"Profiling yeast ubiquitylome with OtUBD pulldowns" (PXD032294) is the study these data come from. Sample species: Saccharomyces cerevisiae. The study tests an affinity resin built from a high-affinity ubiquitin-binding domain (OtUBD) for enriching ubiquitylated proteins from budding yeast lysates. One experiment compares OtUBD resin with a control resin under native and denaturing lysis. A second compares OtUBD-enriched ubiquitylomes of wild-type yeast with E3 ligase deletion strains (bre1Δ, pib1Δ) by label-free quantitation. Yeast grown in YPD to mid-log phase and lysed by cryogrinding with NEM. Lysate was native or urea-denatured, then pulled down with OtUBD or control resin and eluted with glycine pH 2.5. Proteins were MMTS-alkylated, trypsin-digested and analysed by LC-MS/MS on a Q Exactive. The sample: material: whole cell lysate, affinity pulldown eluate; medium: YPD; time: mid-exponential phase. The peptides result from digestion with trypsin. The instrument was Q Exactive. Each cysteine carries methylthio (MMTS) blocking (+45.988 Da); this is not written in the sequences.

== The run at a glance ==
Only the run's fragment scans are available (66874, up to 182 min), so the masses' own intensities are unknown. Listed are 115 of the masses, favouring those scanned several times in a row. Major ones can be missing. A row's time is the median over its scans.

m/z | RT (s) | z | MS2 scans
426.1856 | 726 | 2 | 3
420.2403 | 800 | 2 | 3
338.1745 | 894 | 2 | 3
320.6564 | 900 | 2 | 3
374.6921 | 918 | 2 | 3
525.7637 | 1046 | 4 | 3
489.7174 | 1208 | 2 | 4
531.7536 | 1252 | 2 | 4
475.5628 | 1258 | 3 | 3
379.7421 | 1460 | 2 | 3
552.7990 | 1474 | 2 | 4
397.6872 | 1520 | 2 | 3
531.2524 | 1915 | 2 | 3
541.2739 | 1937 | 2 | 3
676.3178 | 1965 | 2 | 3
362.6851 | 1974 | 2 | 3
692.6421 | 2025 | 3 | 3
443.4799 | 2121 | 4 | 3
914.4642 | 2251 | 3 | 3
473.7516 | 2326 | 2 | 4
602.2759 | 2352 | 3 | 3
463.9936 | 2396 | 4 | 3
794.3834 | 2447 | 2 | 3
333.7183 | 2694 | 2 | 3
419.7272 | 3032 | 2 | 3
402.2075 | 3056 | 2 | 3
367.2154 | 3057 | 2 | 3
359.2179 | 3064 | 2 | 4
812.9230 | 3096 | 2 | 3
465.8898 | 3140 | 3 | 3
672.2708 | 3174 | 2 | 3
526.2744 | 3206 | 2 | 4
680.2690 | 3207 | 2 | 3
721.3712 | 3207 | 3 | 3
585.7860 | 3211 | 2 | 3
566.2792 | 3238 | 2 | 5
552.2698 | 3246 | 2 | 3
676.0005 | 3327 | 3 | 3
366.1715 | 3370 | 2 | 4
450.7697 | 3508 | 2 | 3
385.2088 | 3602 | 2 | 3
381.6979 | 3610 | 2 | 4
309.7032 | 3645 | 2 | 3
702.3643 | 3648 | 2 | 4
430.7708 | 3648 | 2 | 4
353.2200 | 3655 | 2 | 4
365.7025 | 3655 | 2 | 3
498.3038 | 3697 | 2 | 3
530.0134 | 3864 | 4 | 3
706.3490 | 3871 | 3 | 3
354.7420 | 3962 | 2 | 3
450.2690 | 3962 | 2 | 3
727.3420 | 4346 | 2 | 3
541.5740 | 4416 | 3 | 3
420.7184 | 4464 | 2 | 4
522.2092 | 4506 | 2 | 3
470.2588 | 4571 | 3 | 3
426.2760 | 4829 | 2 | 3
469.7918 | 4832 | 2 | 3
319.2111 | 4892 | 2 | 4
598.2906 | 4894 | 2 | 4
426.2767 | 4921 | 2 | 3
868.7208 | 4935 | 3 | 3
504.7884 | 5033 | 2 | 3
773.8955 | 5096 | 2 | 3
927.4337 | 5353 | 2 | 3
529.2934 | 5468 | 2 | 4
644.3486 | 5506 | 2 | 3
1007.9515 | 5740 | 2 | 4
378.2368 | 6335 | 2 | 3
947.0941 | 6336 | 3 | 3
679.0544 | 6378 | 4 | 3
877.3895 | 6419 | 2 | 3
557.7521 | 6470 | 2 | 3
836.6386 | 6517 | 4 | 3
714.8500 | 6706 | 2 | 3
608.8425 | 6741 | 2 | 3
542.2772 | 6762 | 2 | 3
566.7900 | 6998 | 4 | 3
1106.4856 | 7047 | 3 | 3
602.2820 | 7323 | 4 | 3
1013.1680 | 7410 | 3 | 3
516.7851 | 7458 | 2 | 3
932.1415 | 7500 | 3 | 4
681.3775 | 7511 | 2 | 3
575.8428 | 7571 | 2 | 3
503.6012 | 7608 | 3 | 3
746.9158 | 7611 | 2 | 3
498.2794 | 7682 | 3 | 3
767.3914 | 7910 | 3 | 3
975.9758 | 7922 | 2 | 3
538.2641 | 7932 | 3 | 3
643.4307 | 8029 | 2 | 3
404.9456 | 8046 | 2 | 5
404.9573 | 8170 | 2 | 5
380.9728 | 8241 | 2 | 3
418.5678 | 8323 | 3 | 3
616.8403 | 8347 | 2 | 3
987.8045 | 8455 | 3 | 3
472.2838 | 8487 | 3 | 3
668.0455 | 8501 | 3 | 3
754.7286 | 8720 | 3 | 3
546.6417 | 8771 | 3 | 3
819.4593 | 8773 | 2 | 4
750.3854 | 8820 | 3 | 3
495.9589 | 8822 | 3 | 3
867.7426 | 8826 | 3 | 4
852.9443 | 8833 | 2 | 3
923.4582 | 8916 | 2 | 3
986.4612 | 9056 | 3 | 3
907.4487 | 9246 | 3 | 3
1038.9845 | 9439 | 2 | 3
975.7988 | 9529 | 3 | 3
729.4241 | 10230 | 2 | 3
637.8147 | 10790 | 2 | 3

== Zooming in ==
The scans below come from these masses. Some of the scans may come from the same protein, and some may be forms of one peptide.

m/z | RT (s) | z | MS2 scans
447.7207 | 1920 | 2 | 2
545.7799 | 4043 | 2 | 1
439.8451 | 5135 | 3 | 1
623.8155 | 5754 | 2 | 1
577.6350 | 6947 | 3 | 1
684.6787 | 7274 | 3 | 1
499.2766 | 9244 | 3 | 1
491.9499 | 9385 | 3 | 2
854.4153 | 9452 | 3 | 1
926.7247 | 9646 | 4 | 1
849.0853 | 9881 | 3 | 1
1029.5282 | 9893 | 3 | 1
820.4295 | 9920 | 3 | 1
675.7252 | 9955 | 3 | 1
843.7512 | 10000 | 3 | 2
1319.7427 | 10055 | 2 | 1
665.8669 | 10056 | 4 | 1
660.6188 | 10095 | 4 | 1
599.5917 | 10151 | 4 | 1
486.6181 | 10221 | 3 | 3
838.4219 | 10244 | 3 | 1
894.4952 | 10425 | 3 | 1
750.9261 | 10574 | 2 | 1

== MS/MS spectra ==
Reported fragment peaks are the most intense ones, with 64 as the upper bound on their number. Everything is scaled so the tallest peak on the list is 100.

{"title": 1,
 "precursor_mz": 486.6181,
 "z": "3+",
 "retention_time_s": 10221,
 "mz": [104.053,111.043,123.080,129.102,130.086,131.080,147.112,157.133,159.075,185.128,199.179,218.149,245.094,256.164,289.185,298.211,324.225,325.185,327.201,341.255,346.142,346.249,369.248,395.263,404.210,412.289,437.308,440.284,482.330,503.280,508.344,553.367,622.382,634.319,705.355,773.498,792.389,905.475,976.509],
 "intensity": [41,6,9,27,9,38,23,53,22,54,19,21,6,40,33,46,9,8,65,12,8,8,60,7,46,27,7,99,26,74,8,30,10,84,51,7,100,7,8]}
Candidates: {"IAILAAISAMVDAAK": "99%"}
Identified fragments:
- y8, 792.389
- y6, 634.319
- y5, 503.280
- internal-AILA, 369.248
- b2, 185.128
- a2, 157.133
- y7, 705.355
- y4, 404.210
- b3, 298.211
- imm. M, 104.053
- internal-LAA, 256.164
- internal-SA-CO, 131.080
- y3, 289.185
- b6, 553.367
- y1-H2O, 129.102
- b5, 482.330
- y1, 147.112
- internal-SA, 159.075
- y2, 218.149
- y1-NH3, 130.086
- internal-MVD, 346.142
- y10, 976.509
- y9, 905.475

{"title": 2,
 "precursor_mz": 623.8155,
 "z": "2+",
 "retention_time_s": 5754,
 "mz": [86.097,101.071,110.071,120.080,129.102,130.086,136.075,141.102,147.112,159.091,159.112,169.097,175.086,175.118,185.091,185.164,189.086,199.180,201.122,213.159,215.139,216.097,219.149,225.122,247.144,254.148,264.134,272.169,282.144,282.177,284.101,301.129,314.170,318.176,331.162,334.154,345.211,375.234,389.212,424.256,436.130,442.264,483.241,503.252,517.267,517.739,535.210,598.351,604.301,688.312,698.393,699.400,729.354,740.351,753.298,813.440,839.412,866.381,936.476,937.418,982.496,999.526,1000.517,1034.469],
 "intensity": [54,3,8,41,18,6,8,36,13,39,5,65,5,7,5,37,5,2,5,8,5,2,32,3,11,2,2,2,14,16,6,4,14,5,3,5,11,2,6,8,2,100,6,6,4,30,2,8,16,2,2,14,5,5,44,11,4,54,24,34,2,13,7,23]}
Candidates: {"LVPAICTNAGNK": "99%"}
Identified fragments:
- imm. L/I, 86.097
- y8, 866.381
- y7, 753.298
- a2, 185.164
- y9, 937.418
- y10²⁺, 517.739
- y10, 1034.469
- y1-H2O, 129.102
- internal-PAI, 282.177
- y6, 604.301
- y1, 147.112
- b2, 213.159
- y4, 389.212
- y5, 503.252
- y1-NH3, 130.086
- y3, 318.176
- internal-CTNA, 436.130

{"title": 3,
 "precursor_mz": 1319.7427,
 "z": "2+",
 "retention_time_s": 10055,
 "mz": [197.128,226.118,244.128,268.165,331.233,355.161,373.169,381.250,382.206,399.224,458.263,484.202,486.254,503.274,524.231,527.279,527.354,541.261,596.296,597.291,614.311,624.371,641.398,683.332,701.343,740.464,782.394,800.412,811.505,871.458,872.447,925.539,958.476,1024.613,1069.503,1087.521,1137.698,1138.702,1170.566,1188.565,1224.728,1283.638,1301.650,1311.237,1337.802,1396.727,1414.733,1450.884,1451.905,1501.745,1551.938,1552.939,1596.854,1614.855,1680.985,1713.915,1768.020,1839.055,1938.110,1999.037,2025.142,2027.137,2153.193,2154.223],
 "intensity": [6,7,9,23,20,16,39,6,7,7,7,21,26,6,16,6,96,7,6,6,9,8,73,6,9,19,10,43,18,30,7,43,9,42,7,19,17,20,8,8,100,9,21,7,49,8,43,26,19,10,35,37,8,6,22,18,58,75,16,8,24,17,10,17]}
Candidates: {"DKEIQSVASETLISIVNAVNPVAIK": "99%"}
Identified fragments:
- y12, 1224.728
- y5, 527.354
- y18, 1839.055
- y6, 641.398
- y17, 1768.020
- y13, 1337.802
- b7, 800.412
- b13, 1414.733
- y9, 925.539
- y10, 1024.613
- b3, 373.169
- y15 M+1, 1552.939
- y15, 1551.938
- b8, 871.458
- b4, 486.254
- y14, 1450.884
- y20, 2025.142
- internal-PVA, 268.165
- y16, 1680.985
- b12, 1301.650
- y3, 331.233
- y11 M+1, 1138.702
- y7, 740.464
- b10, 1087.521
- y8, 811.505
- b16, 1713.915
- y11, 1137.698
- b3-H2O, 355.161
- y19, 1938.110
- b14, 1501.745
- b7-H2O, 782.394
- y21, 2153.193
- b6, 701.343
- b12-H2O, 1283.638
- b9, 958.476
- b2, 244.128
- b5, 614.311
- b11-H2O, 1170.566
- b11, 1188.565
- b13-H2O, 1396.727
- y6-NH3, 624.371
- b15-H2O, 1596.854
- internal-AVNP, 382.206
- precursor-NH3²⁺, 1311.237
- b10-H2O, 1069.503
- b2-H2O, 226.118
- b15, 1614.855
- b5-NH3, 597.291
- internal-PV, 197.128
- b5-H2O, 596.296
- b6-H2O, 683.332
- internal-PVAI, 381.250

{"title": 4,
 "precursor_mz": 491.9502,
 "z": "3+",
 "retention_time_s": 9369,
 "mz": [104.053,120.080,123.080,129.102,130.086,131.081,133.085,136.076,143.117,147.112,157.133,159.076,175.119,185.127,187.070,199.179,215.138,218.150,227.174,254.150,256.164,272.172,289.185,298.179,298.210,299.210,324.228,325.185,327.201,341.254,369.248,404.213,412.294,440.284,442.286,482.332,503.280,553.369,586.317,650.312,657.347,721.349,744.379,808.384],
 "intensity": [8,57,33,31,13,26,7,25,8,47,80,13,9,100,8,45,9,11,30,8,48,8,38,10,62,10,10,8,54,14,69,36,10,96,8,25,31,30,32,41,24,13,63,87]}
Against scan 1, this peptide measures about 16.00 Da heavier. Recurring here: scan 1's b3, b5, b6, y1, y2, y3, y4 and y5. Shifted by that mass: that scan's y6 to 650.312, y7 to 721.349, y8 to 808.384.
Candidates: {"IAILAAISAM(ox)VDAAK": "99%"}
Identified fragments:
- b2, 185.127
- y8, 808.384
- a2, 157.133
- internal-AILA, 369.248
- b3, 298.210
- internal-LAA, 256.164
- y1, 147.112
- internal-IL-CO, 199.179
- y6, 650.312
- y3, 289.185
- y4, 404.213
- y6-CH4SO, 586.317
- y1-H2O, 129.102
- y5, 503.280
- internal-IL, 227.174
- b6, 553.369
- internal-SA-CO, 131.081
- b5, 482.332
- y7, 721.349
- y1-NH3, 130.086
- internal-SA, 159.076
- y2, 218.150
- imm. M, 104.053
- internal-DA, 187.070

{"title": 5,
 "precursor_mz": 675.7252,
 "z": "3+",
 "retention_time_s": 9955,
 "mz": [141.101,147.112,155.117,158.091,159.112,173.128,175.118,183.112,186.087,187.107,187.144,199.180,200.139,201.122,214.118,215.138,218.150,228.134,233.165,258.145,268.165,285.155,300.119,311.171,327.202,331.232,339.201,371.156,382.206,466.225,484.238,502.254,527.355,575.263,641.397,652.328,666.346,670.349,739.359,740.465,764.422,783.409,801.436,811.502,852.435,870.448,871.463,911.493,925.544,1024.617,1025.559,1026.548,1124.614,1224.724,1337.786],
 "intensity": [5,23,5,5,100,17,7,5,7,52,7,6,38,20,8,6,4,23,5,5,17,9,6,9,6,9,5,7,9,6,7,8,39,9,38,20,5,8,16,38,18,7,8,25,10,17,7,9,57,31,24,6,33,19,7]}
Against scan 3, this peptide measures about 613.32 Da lighter. The peaks in common include scan 3's y3, y5, y6, y7, y8, y9, y10 and y12. Moved by the same mass: scan 3's b8 to 258.145 (b3 here).
Candidates: {"SVASETLISIVNAVNPVAIK": "98%"}
Identified fragments:
- a2, 159.112
- y9, 925.544
- b2, 187.107
- y5, 527.355
- y7, 740.465
- y6, 641.397
- y10, 1024.617
- y8, 811.502
- y1, 147.112
- internal-IS, 201.122
- y12, 1224.724
- internal-PVA, 268.165
- b9-H2O, 870.448
- internal-IS-CO, 173.128
- internal-VNP, 311.171
- internal-VNA, 285.155
- y3, 331.232
- internal-AVNP, 382.206
- b6, 575.263
- internal-VN, 214.118
- b8, 801.436
- b7-H2O, 670.349
- b8-H2O, 783.409
- internal-NA, 186.087
- internal-TL-CO, 187.144
- internal-IVN, 327.202
- internal-TL, 215.138
- internal-IS-H2O, 183.112
- b3, 258.145
- internal-NA-CO, 158.091

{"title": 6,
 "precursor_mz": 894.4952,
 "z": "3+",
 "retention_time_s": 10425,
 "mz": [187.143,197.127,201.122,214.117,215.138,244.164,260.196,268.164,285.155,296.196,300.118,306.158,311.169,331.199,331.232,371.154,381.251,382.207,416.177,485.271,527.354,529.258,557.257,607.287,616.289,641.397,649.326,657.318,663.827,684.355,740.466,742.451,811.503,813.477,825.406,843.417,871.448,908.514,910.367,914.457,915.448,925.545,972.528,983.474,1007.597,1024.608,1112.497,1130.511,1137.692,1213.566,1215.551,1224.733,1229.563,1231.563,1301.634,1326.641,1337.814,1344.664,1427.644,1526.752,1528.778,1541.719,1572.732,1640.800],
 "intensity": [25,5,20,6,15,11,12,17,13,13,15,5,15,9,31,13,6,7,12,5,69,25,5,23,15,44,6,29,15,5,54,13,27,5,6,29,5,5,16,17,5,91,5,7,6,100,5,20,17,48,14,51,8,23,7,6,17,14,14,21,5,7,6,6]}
Candidates: {"(carb)-DKEIQSVASETLISIVNAVNPVAIK": "50%", "DK(carb)EIQSVASETLISIVNAVNPVAIK": "10%"}
Identified fragments, taking the likeliest candidate:
- y10, 1024.608
- y9, 925.545
- y5, 527.354
- y7, 740.466
- y12, 1224.733
- b11-H2O, 1213.566
- y6, 641.397
- y3, 331.232
- b5, 657.318
- b7, 843.417
- y8, 811.503
- b4, 529.258
- internal-TL-CO, 187.143
- b11, 1231.563
- b11-H2O²⁺, 607.287
- b14-H2O, 1526.752
- internal-IS, 201.122
- internal-PVA, 268.164
- y11, 1137.692
- y13, 1337.814
- b8, 914.457
- internal-TL, 215.138
- internal-VNP, 311.169
- b12-H2O²⁺, 663.827
- b11²⁺, 616.289
- b12, 1344.664
- internal-VNA, 285.155
- b3, 416.177
- y2, 260.196
- internal-AVNP, 382.207
- b9-H2O, 983.474
- internal-VN, 214.117
- b12-H2O, 1326.641
- internal-PVAI, 381.251
- b7-H2O, 825.406
- y10-NH3, 1007.597
- internal-PV, 197.127
- y9-NH3, 908.514
- b10-NH3²⁺, 557.257

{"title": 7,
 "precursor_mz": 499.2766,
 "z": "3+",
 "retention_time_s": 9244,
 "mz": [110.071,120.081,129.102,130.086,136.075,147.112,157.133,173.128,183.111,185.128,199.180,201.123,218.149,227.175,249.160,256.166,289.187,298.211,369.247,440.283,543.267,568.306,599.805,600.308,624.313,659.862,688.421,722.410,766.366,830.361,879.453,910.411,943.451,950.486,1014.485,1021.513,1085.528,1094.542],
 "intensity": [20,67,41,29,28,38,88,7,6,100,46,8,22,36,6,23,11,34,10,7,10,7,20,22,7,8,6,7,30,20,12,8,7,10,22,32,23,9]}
Compared with scan 4, this peptide measures about 21.98 Da heavier. The peaks in common include that scan's b2, b3, y1, y2 and y3. Shifted by that mass: that scan's y8 to 830.361.
Candidates: {"IAILAAISAM(ox)VDAAK with a sodium ion in place of a proton (+21.982 Da); the site is not settled": "90%"}
Identified fragments:
- b2, 185.128
- a2, 157.133
- internal-IL-CO, 199.180
- y1-H2O, 129.102
- y1, 147.112
- internal-IL, 227.175
- b3, 298.211
- y8-CH4SO, 766.366
- y1-NH3, 130.086
- y11, 1085.528
- internal-LAA, 256.166
- y10, 1014.485
- y12²⁺ M+1, 600.308
- y2, 218.149
- y8, 830.361
- y12²⁺, 599.805
- y9-CH4SO, 879.453
- y3, 289.187
- internal-AILA, 369.247
- y11²⁺, 543.267
- y10-CH4SO, 950.486
- y2-NH3, 201.123
- y9, 943.451

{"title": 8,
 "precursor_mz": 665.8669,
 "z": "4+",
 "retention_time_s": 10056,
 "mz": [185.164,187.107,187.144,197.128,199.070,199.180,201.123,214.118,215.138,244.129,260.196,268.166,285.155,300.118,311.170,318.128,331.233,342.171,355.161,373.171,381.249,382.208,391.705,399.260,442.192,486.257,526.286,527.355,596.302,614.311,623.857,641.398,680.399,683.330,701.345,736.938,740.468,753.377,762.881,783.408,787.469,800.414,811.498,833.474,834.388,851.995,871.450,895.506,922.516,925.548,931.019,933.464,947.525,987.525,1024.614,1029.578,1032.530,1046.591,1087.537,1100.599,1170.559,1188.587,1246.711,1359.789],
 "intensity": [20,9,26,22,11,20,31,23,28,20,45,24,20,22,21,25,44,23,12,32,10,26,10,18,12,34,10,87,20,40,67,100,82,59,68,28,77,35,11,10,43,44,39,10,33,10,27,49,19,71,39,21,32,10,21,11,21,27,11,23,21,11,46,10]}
Candidates: none found

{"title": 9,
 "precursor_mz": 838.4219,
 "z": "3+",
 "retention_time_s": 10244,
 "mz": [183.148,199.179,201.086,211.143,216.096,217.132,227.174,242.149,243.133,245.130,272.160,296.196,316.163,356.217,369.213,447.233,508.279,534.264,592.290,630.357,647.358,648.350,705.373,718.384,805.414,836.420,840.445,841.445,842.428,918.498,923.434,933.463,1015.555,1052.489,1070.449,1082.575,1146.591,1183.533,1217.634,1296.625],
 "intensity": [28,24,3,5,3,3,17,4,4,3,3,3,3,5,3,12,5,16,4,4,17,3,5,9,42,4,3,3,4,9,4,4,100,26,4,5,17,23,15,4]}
Candidates: {"LIEFGFTDEMIAMPISALSGGWK": "99%"}
Identified fragments:
- y10, 1015.555
- y8, 805.414
- internal-PI-CO, 183.148
- b9, 1052.489
- a2, 199.179
- b10, 1183.533
- b2, 227.174
- y11, 1146.591
- y5, 534.264
- y12, 1217.634
- y4, 447.233
- y7, 718.384
- y9, 918.498
- y10²⁺, 508.279
- internal-PI, 211.143
- b3, 356.217
- internal-IE, 243.133
- b11, 1296.625
- internal-ISA, 272.160
- internal-PISA, 369.213
- y2-NH3, 316.163
- internal-MI, 245.130

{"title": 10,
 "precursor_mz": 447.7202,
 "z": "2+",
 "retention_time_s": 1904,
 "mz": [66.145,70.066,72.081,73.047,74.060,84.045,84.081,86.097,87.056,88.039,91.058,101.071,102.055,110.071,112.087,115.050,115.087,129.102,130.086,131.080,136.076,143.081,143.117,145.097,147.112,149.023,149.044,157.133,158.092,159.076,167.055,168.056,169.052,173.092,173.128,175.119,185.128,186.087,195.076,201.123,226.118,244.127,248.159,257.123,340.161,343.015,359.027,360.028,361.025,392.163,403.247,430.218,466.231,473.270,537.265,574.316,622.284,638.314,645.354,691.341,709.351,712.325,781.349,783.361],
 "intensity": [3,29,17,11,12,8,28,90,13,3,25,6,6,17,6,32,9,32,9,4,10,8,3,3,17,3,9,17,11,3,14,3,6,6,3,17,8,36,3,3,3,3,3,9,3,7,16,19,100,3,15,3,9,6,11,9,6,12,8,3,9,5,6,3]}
Candidates: {"(carb)-AAATAAM(ox)TK": "80%"}
Identified fragments:
- b2, 186.087
- y1-H2O, 129.102
- b1, 115.050
- imm. K-NH3, 84.081
- y1, 147.112
- a1, 87.056
- y6, 638.314
- imm. T, 74.060
- a2, 158.092
- y5, 537.265
- y1-NH3, 130.086
- y6-CH4SO, 574.316
- y4, 466.231
- b3, 257.123
- y7, 709.351
- y7-CH4SO, 645.354
- y5-CH4SO, 473.270
- y7-H2O, 691.341
- internal-AAT, 244.127
- internal-AAT-H2O, 226.118
- y2, 248.159
- b4-H2O, 340.161

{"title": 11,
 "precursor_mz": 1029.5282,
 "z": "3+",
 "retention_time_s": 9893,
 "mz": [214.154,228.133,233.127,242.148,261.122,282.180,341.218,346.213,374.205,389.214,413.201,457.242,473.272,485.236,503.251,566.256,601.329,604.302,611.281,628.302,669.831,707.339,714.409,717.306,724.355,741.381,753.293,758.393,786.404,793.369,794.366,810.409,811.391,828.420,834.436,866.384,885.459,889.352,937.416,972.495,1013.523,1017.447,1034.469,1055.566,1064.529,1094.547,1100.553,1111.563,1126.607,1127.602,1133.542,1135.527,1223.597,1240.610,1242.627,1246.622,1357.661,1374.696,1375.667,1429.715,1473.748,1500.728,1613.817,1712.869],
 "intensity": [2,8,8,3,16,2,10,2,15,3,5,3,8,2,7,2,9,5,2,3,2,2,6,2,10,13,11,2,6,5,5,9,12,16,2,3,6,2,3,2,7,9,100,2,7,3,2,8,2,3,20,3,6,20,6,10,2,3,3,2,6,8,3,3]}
Compared with scan 2, the neutral mass is about 1839.95 Da heavier. The peaks in common include that scan's y4, y5, y6, y7, y8, y9 and y10.
Candidates: {"IANQSNLSPSVEPYIVQLVPAICTNAGNK": "99%"}
Identified fragments:
- y10, 1034.469
- y11, 1133.542
- b12, 1240.610
- b8, 828.420
- internal-PY, 261.122
- internal-PYI, 374.205
- b7, 741.381
- b8-NH3, 811.391
- y7, 753.293
- b7-NH3, 724.355
- internal-IVQ, 341.218
- y12, 1246.622
- b8-H2O, 810.409
- y10-NH3, 1017.447
- internal-PYIVQ, 601.329
- internal-NL, 228.133
- b14, 1500.728
- internal-PYIV, 473.272
- internal-PY-CO, 233.127
- b11, 1111.563
- y5, 503.251
- b12-NH3, 1223.597
- y14, 1473.748
- internal-PSVE, 413.201
- y6, 604.302
- internal-QL, 242.148
- y8, 866.384
- b16, 1712.869
- y13, 1374.696
- b11-NH3, 1094.547
- b6, 628.302
- y9, 937.416
- y4, 389.214
- b15, 1613.817
- internal-QL-CO, 214.154
- y13-NH3, 1357.661
- internal-PAI, 282.180
- b6-NH3, 611.281

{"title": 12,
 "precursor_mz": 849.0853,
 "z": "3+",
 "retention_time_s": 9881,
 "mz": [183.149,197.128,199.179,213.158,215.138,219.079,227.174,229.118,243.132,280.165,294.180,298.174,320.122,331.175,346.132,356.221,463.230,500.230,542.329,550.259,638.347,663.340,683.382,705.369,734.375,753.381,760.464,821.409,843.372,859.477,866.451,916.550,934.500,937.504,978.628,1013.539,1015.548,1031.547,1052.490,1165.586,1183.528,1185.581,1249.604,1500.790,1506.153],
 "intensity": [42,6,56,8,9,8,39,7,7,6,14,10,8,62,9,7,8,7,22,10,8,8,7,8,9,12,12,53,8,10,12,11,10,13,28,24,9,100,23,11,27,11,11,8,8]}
Against scan 9, this peptide measures about 31.99 Da heavier. Recurring here: that scan's b2, b3, b9 and b10. Moved by the same mass: that scan's y12 to 1249.604.
Candidates: {"LIEFGFTDEMIAM(ox)PISALSGGW(ox)K": "70%"}
Identified fragments:
- y10, 1031.547
- y2-H2O, 331.175
- a2, 199.179
- y8, 821.409
- b2, 227.174
- b10, 1183.528
- y10-H2O, 1013.539
- b9, 1052.490
- y12, 1249.604
- y5, 550.259
- y9, 934.500
- internal-PIS, 298.174
- y7, 734.375
- internal-IE-CO, 215.138
- y4, 463.230
- y6, 663.340
- internal-AM(ox), 219.079
- b3, 356.221
- internal-IE, 243.132
- internal-PIS-H2O, 280.165

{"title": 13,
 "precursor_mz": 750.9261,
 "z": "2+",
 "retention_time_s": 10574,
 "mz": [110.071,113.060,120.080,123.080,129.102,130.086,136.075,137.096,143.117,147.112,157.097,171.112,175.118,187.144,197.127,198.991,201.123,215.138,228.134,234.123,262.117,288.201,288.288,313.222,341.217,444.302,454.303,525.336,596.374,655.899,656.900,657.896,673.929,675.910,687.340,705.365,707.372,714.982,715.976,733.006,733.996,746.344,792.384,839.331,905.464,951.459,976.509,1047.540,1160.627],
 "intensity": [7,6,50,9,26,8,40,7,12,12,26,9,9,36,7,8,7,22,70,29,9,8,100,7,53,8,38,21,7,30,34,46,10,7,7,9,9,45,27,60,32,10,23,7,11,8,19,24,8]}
Against scan 1, this peptide measures about 43.01 Da heavier. Shared peaks include scan 1's y1, y8, y9 and y10. Moved by the same mass: scan 1's b2 to 228.134, b3 to 341.217, b5 to 525.336, b6 to 596.374.
Candidates: {"(carb)-IAILAAISAMVDAAK": "90%"}
Identified fragments:
- b2, 228.134
- b3, 341.217
- b4, 454.303
- a1, 129.102
- b1, 157.097
- y11, 1047.540
- y8, 792.384
- b5, 525.336
- y10, 976.509
- y1, 147.112
- y9, 905.464
- y1-NH3, 130.086
- y12, 1160.627
- y2-NH3, 201.123
- b6, 596.374
- y7-H2O, 687.340
- a3, 313.222

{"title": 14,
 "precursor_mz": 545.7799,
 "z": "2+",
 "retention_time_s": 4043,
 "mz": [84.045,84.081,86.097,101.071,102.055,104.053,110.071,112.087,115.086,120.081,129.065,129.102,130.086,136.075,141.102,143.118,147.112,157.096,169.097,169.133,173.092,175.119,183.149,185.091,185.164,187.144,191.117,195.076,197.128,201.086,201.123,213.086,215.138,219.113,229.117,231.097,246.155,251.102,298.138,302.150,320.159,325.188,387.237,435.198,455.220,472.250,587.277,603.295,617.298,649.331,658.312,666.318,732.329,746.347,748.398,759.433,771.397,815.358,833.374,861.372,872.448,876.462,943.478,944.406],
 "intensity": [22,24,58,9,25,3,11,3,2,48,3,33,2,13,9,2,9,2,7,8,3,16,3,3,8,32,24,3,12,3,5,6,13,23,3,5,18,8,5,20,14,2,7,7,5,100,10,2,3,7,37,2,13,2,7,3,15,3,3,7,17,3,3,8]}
Candidates: {"FATIADPEAR": "99%"}
Identified fragments:
- y4, 472.250
- imm. L/I, 86.097
- imm. F, 120.081
- y6, 658.312
- internal-TI-CO, 187.144
- imm. E, 102.055
- a2, 191.117
- b2, 219.113
- imm. E-H2O, 84.045
- b3-H2O, 302.150
- y2, 246.155
- y8, 872.448
- y1, 175.119
- y7, 771.397
- b3, 320.159
- internal-TI, 215.138
- internal-TI-H2O, 197.128
- y5, 587.277
- internal-DP, 213.086
- internal-PEA, 298.138
- y4-NH3, 455.220
- internal-AT, 173.092
- internal-EA, 201.086
- imm. R-NH3, 112.087
- internal-DP-CO, 185.091
- y9, 943.478

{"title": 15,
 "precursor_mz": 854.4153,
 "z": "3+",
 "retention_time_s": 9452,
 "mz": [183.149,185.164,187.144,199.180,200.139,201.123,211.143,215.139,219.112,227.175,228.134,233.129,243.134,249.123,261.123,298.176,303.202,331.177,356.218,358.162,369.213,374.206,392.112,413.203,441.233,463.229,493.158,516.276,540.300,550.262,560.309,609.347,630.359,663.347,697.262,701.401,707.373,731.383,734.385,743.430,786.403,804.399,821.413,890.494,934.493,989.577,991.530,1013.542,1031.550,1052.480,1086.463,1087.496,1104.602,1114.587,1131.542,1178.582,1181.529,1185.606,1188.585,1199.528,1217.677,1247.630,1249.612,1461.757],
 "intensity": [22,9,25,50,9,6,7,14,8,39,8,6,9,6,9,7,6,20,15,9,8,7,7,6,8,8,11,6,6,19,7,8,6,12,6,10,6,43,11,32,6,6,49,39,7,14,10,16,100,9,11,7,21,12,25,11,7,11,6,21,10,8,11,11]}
Candidates: {"LIEFGFTDEMIAM(diox)PISALSGGW(ox)K": "40%"}
Identified fragments:
- y10, 1031.550
- a2, 199.180
- y8, 821.413
- b2, 227.175
- y2-H2O, 331.177
- y5, 550.262
- y10-H2O, 1013.542
- b3, 356.218
- y6, 663.347
- y7, 734.385
- b9, 1052.480
- y4, 463.229
- y12-H2O, 1247.630
- internal-PISA, 369.213
- y9, 934.493
- internal-PIS, 298.176
- b5, 560.309
- b6, 707.373
- y8-NH3, 804.399
- y10²⁺, 516.276

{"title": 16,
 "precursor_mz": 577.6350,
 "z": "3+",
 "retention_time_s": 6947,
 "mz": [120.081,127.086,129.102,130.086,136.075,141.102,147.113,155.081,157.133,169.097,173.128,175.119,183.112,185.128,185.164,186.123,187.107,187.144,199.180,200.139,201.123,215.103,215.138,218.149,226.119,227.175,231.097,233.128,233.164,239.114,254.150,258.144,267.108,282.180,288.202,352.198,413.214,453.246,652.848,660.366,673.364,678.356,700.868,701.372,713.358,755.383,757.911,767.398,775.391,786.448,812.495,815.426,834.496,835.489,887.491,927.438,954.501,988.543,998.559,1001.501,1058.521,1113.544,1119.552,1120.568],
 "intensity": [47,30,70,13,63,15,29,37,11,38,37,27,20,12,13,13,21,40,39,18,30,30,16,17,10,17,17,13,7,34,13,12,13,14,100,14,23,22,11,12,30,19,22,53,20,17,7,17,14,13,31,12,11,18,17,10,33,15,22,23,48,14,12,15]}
Candidates: {"THITPYMTIFLHEK": "99%"}
Identified fragments:
- y1-H2O, 129.102
- imm. Y, 136.075
- b9, 1058.521
- imm. F, 120.081
- b2, 239.114
- y5, 673.364
- y1, 147.113
- y3, 413.214
- y8-NH3, 1001.501
- b4, 453.246
- b6, 713.358
- y7, 887.491
- b3, 352.198
- y6, 786.448
- y1-NH3, 130.086
- y13²⁺, 815.426
- y2-H2O, 258.144
- b8-H2O, 927.438

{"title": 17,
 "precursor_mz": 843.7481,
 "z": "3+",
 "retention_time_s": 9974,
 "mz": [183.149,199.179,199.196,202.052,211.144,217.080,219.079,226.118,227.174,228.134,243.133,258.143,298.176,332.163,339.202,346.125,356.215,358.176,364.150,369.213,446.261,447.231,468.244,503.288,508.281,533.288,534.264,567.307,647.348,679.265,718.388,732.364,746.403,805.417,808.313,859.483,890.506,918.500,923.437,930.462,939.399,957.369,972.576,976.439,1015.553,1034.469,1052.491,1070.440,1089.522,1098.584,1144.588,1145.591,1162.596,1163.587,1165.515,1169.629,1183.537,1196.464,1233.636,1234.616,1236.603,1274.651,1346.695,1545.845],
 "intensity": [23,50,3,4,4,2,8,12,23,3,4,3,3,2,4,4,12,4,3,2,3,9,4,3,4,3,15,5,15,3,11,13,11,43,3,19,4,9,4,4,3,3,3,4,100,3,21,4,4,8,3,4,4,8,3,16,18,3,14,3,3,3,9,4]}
Compared with scan 9, this peptide measures about 15.98 Da heavier. Shared peaks include scan 9's b10, y4, y5, y7, y8, y9, y10 and y10²⁺. Shifted by that mass: that scan's y12 to 1233.636.
Candidates: {"LIEFGFTDEMIAM(ox)PISALSGGWK": "99%"}
Identified fragments:
- y10, 1015.553
- a2, 199.179
- y8, 805.417
- internal-PI-CO, 183.149
- b2, 227.174
- b9, 1052.491
- b10, 1183.537
- y12-CH4SO, 1169.629
- y5, 534.264
- y6, 647.348
- y12, 1233.636
- b3, 356.215
- y7, 718.388
- y4, 447.231
- y13, 1346.695
- y9, 918.500
- y11-CH4SO, 1098.584
- internal-AM(ox), 219.079
- y11, 1162.596
- y10²⁺, 508.281
- internal-IE, 243.133
- b8, 923.437
- internal-TDE, 346.125
- internal-PI, 211.144
- internal-M(ox)PI, 358.176
- b10-H2O, 1165.515
- internal-FTD, 364.150
- b9-H2O, 1034.469
- internal-LSG, 258.143
- internal-PIS, 298.176
- y11-H2O, 1144.588
- b4, 503.288
- internal-PISA, 369.213
- internal-IAM(ox), 332.163
- internal-TD, 217.080

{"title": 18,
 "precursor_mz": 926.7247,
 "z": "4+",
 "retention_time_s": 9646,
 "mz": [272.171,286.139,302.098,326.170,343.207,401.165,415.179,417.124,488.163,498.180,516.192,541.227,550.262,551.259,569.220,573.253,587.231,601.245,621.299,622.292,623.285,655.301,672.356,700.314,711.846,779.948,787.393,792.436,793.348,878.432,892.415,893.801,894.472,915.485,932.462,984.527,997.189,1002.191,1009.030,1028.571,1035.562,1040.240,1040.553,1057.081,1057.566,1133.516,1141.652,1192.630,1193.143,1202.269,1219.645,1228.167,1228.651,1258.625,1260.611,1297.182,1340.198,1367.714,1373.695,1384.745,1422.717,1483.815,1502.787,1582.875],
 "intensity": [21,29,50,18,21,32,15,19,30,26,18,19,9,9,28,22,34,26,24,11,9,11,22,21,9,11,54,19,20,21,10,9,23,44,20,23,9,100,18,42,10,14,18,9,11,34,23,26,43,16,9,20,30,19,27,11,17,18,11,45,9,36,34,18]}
Candidates: {"VGEDDAIPEVSHAGDVSTTLQVVNELLKDETVAPR": "99%"}
Identified fragments:
- y28³⁺, 1002.191
- y7, 787.393
- internal-GED, 302.098
- y12, 1384.745
- y8, 915.485
- y9, 1028.571
- y13, 1483.815
- b6, 587.231
- y28²⁺, 1502.787
- b4, 401.165
- b3, 286.139
- b6-H2O, 569.220
- y22²⁺, 1192.630
- b5-H2O, 498.180
- internal-PEVSHA, 621.299
- y10, 1141.652
- y6, 672.356
- b7, 700.314
- y3, 343.207
- y2, 272.171
- y23²⁺, 1228.167
- internal-GEDD, 417.124
- internal-PEV, 326.170
- b5, 516.192
- y12-NH3, 1367.714
- y14, 1582.875
- y25²⁺, 1340.198
- y34³⁺, 1202.269
- internal-DDAI, 415.179
- internal-PEVSH, 550.262
- y25³⁺, 893.801
- y23-NH3²⁺, 1219.645
- y19²⁺, 1057.081

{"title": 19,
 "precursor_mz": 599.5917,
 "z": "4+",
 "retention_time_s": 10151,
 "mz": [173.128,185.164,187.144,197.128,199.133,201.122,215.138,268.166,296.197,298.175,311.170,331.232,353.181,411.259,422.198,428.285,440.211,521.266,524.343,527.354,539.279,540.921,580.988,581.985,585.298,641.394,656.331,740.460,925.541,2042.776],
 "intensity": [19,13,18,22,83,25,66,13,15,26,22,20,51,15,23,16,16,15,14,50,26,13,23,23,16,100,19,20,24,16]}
Against scan 3, this peptide measures about 243.13 Da lighter. Recurring here: scan 3's y3, y5, y6, y7 and y9.
Candidates: {"EIQSVASETLISIVNAVNPVAIK": "60%"}
Identified fragments:
- y6, 641.394
- a2, 215.138
- b3-H2O, 353.181
- y5, 527.354
- b5-H2O, 539.279
- internal-IS, 201.122
- y9, 925.541
- internal-VNP, 311.170
- internal-PV, 197.128
- y3, 331.232
- y7, 740.460
- internal-IS-CO, 173.128
- b4-H2O, 440.211
- internal-PVA, 268.166

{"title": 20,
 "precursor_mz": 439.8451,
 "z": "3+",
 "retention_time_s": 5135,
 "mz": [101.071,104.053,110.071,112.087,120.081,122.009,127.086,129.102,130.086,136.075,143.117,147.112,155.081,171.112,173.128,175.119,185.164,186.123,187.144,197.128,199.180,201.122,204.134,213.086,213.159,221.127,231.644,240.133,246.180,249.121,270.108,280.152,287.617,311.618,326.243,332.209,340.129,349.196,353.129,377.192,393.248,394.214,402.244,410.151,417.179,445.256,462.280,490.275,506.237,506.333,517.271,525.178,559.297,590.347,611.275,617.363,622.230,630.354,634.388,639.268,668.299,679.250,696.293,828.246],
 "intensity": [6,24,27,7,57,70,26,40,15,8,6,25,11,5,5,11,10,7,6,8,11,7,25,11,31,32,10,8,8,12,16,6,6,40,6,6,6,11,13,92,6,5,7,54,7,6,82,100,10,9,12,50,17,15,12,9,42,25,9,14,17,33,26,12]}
Candidates: {"RYGICGPN(deam)GCGK": "99%"}
Identified fragments:
- b4, 490.275
- b3, 377.192
- a4, 462.280
- y4, 410.151
- y5, 525.178
- y6, 622.230
- y1-H2O, 129.102
- y6²⁺, 311.618
- y7, 679.250
- b6, 696.293
- internal-GP-CO, 127.086
- y2, 204.134
- y1, 147.112
- a6, 668.299
- internal-GPN(deam), 270.108
- y1-NH3, 130.086
- b5, 639.268
- y3, 353.129
- a5, 611.275
- y8, 828.246
- internal-PN(deam), 213.086
- a3, 349.196
- internal-GP, 155.081
- imm. Y, 136.075
- y2-H2O, 186.123
- imm. R-NH3, 112.087
- internal-GI-CO, 143.117
- y7²⁺, 340.129
- internal-GI, 171.112

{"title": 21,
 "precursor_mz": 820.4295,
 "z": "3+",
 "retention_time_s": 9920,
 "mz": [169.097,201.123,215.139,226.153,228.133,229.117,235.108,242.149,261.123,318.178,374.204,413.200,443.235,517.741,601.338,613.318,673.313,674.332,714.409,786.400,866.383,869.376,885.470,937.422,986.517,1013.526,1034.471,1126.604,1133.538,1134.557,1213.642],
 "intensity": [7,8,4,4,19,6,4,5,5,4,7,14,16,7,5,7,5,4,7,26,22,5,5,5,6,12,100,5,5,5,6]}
Against scan 11, this peptide measures about 627.30 Da lighter. Shared peaks include scan 11's y8, y9, y10 and y11. Moved by the same mass: that scan's b8 to 201.123 (b2 here), b12 to 613.318 (b6 here), b15 to 986.517 (b9 here).
Candidates: {"LSPSVEPYIVQLVPAICTNAGNK": "90%"}
Identified fragments:
- y10, 1034.471
- y8, 866.383
- internal-VQ, 228.133
- internal-PSVE, 413.200
- b2, 201.123
- y10²⁺, 517.741
- b6, 613.318
- internal-PA, 169.097
- internal-PYI, 374.204
- b9, 986.517
- b11, 1213.642
- internal-VE, 229.117
- internal-PY, 261.123
- internal-PSVEPY, 673.313
- y9, 937.422
- internal-QL, 242.149
- y11, 1133.538
- y3, 318.178

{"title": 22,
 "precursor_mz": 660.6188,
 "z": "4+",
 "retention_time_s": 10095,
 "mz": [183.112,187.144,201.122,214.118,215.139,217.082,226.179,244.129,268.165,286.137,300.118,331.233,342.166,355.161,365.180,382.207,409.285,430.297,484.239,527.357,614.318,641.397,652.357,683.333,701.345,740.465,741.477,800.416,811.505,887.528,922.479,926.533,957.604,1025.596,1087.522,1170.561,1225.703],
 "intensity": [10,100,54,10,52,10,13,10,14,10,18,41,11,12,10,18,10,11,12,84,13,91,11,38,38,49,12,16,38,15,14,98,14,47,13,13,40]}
Compared with scan 3, this peptide measures about 0.98 Da heavier. Recurring here: that scan's b6, b7, b10, y3, y5, y6, y7 and y8. Moved by the same mass: scan 3's y9 to 926.533, y10 to 1025.596, y12 to 1225.703.
Candidates: {"DKEIQSVASETLISIVN(deam)AVNPVAIK": "99%"}
Identified fragments:
- internal-TL-CO, 187.144
- y9, 926.533
- y6, 641.397
- y5, 527.357
- internal-IS, 201.122
- internal-TL, 215.139
- y7, 740.465
- y10, 1025.596
- y3, 331.233
- y12, 1225.703
- b6-H2O, 683.333
- b6, 701.345
- y8, 811.505
- internal-AVNP, 382.207
- b7, 800.416
- internal-PVA, 268.165
- b11-H2O, 1170.561
- b10, 1087.522
- b5, 614.318
- b3-H2O, 355.161
- y4, 430.297
- b6-H2O²⁺, 342.166
- internal-VN, 214.118
- internal-IS-H2O, 183.112
- internal-VN(deam)A, 286.137
- internal-SE, 217.082
- b2, 244.129

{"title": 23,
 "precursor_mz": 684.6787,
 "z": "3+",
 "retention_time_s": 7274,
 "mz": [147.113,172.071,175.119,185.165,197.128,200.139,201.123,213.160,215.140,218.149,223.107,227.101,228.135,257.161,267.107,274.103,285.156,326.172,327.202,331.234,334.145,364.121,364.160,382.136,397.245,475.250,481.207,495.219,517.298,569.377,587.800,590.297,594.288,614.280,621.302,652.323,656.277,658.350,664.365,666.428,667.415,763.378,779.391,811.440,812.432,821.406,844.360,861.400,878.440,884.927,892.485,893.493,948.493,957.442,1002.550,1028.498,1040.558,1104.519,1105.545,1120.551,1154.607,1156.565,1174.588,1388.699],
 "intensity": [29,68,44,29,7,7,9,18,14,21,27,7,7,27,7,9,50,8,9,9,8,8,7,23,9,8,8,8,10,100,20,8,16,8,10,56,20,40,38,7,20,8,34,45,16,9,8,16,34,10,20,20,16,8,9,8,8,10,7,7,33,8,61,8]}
Candidates: {"GNIIEHDVPEHFFGELAK": "99%"}
Identified fragments:
- b2, 172.071
- y10, 1174.588
- b3, 285.156
- y7, 811.440
- y6, 664.365
- b8, 878.440
- y1, 147.113
- a3, 257.161
- internal-EHD, 382.136
- y2, 218.149
- y10²⁺, 587.800
- y8, 948.493
- b15²⁺, 861.400
- b11²⁺, 621.302
- b10, 1104.519
- y5, 517.298
- y2-NH3, 201.123
- y3, 331.234
- internal-EHDV, 481.207
- internal-IEHD, 495.219
- internal-VPE, 326.172
- y13²⁺, 763.378
- y10-H2O, 1156.565
- y12, 1388.699
- internal-PE, 227.101
- y2-H2O, 200.139
- internal-EH, 267.107
- internal-PEH, 364.160
- internal-VP, 197.128
- internal-NI, 228.135

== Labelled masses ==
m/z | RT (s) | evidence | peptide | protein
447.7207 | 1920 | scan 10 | (carb)-AAATAAM(ox)TK (uncertain) | YEF3, if the peptide is right
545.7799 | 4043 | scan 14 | FATIADPEAR | YEF3 (or a close relative)
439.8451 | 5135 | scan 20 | RYGICGPN(deam)GCGK | YEF3
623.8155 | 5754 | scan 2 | LVPAICTNAGNK | YEF3
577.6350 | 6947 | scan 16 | THITPYMTIFLHEK | YEF3
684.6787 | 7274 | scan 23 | GNIIEHDVPEHFFGELAK | YEF3
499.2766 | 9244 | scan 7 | IAILAAISAM(ox)VDAAK with a sodium ion in place of a proton (+21.982 Da); the site is not settled | YEF3
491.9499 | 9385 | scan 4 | IAILAAISAM(ox)VDAAK | YEF3
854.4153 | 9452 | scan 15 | LIEFGFTDEMIAM(diox)PISALSGGW(ox)K (only a guess) | YEF3, if the peptide is right
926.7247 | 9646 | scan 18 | VGEDDAIPEVSHAGDVSTTLQVVNELLKDETVAPR | YEF3
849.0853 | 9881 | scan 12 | LIEFGFTDEMIAM(ox)PISALSGGW(ox)K (uncertain) | YEF3, if the peptide is right
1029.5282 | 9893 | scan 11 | IANQSNLSPSVEPYIVQLVPAICTNAGNK | YEF3
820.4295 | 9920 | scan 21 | LSPSVEPYIVQLVPAICTNAGNK | YEF3
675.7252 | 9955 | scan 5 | SVASETLISIVNAVNPVAIK | YEF3
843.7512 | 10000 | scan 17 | LIEFGFTDEMIAM(ox)PISALSGGWK | YEF3
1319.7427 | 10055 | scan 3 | DKEIQSVASETLISIVNAVNPVAIK | YEF3
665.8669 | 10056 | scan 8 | not assigned | -
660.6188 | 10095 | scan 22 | DKEIQSVASETLISIVN(deam)AVNPVAIK | YEF3
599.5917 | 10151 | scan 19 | EIQSVASETLISIVNAVNPVAIK (uncertain) | YEF3, if the peptide is right
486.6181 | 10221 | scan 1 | IAILAAISAMVDAAK | YEF3
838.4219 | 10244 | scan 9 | LIEFGFTDEMIAMPISALSGGWK | YEF3
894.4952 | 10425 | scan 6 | (carb)-DKEIQSVASETLISIVNAVNPVAIK (only a guess) | YEF3, if the peptide is right
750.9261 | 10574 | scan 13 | (carb)-IAILAAISAMVDAAK | YEF3

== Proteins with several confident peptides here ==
- Scans 1, 2, 3, 4, 5, 7, 9, 11, 13, 14, 16, 17, 18, 20, 21, 22 and 23: 12 peptides of Elongation factor 3A (YEF3, P16521). These scans cover residues 39-56, 74-127, 147-161, 298-307, 323-357, 385-398, 458-469 and 527-549 of its 1044 residues. 1 of the peptides could also come from a close relative. Scans 6, 10, 12, 15 and 19 may belong here too.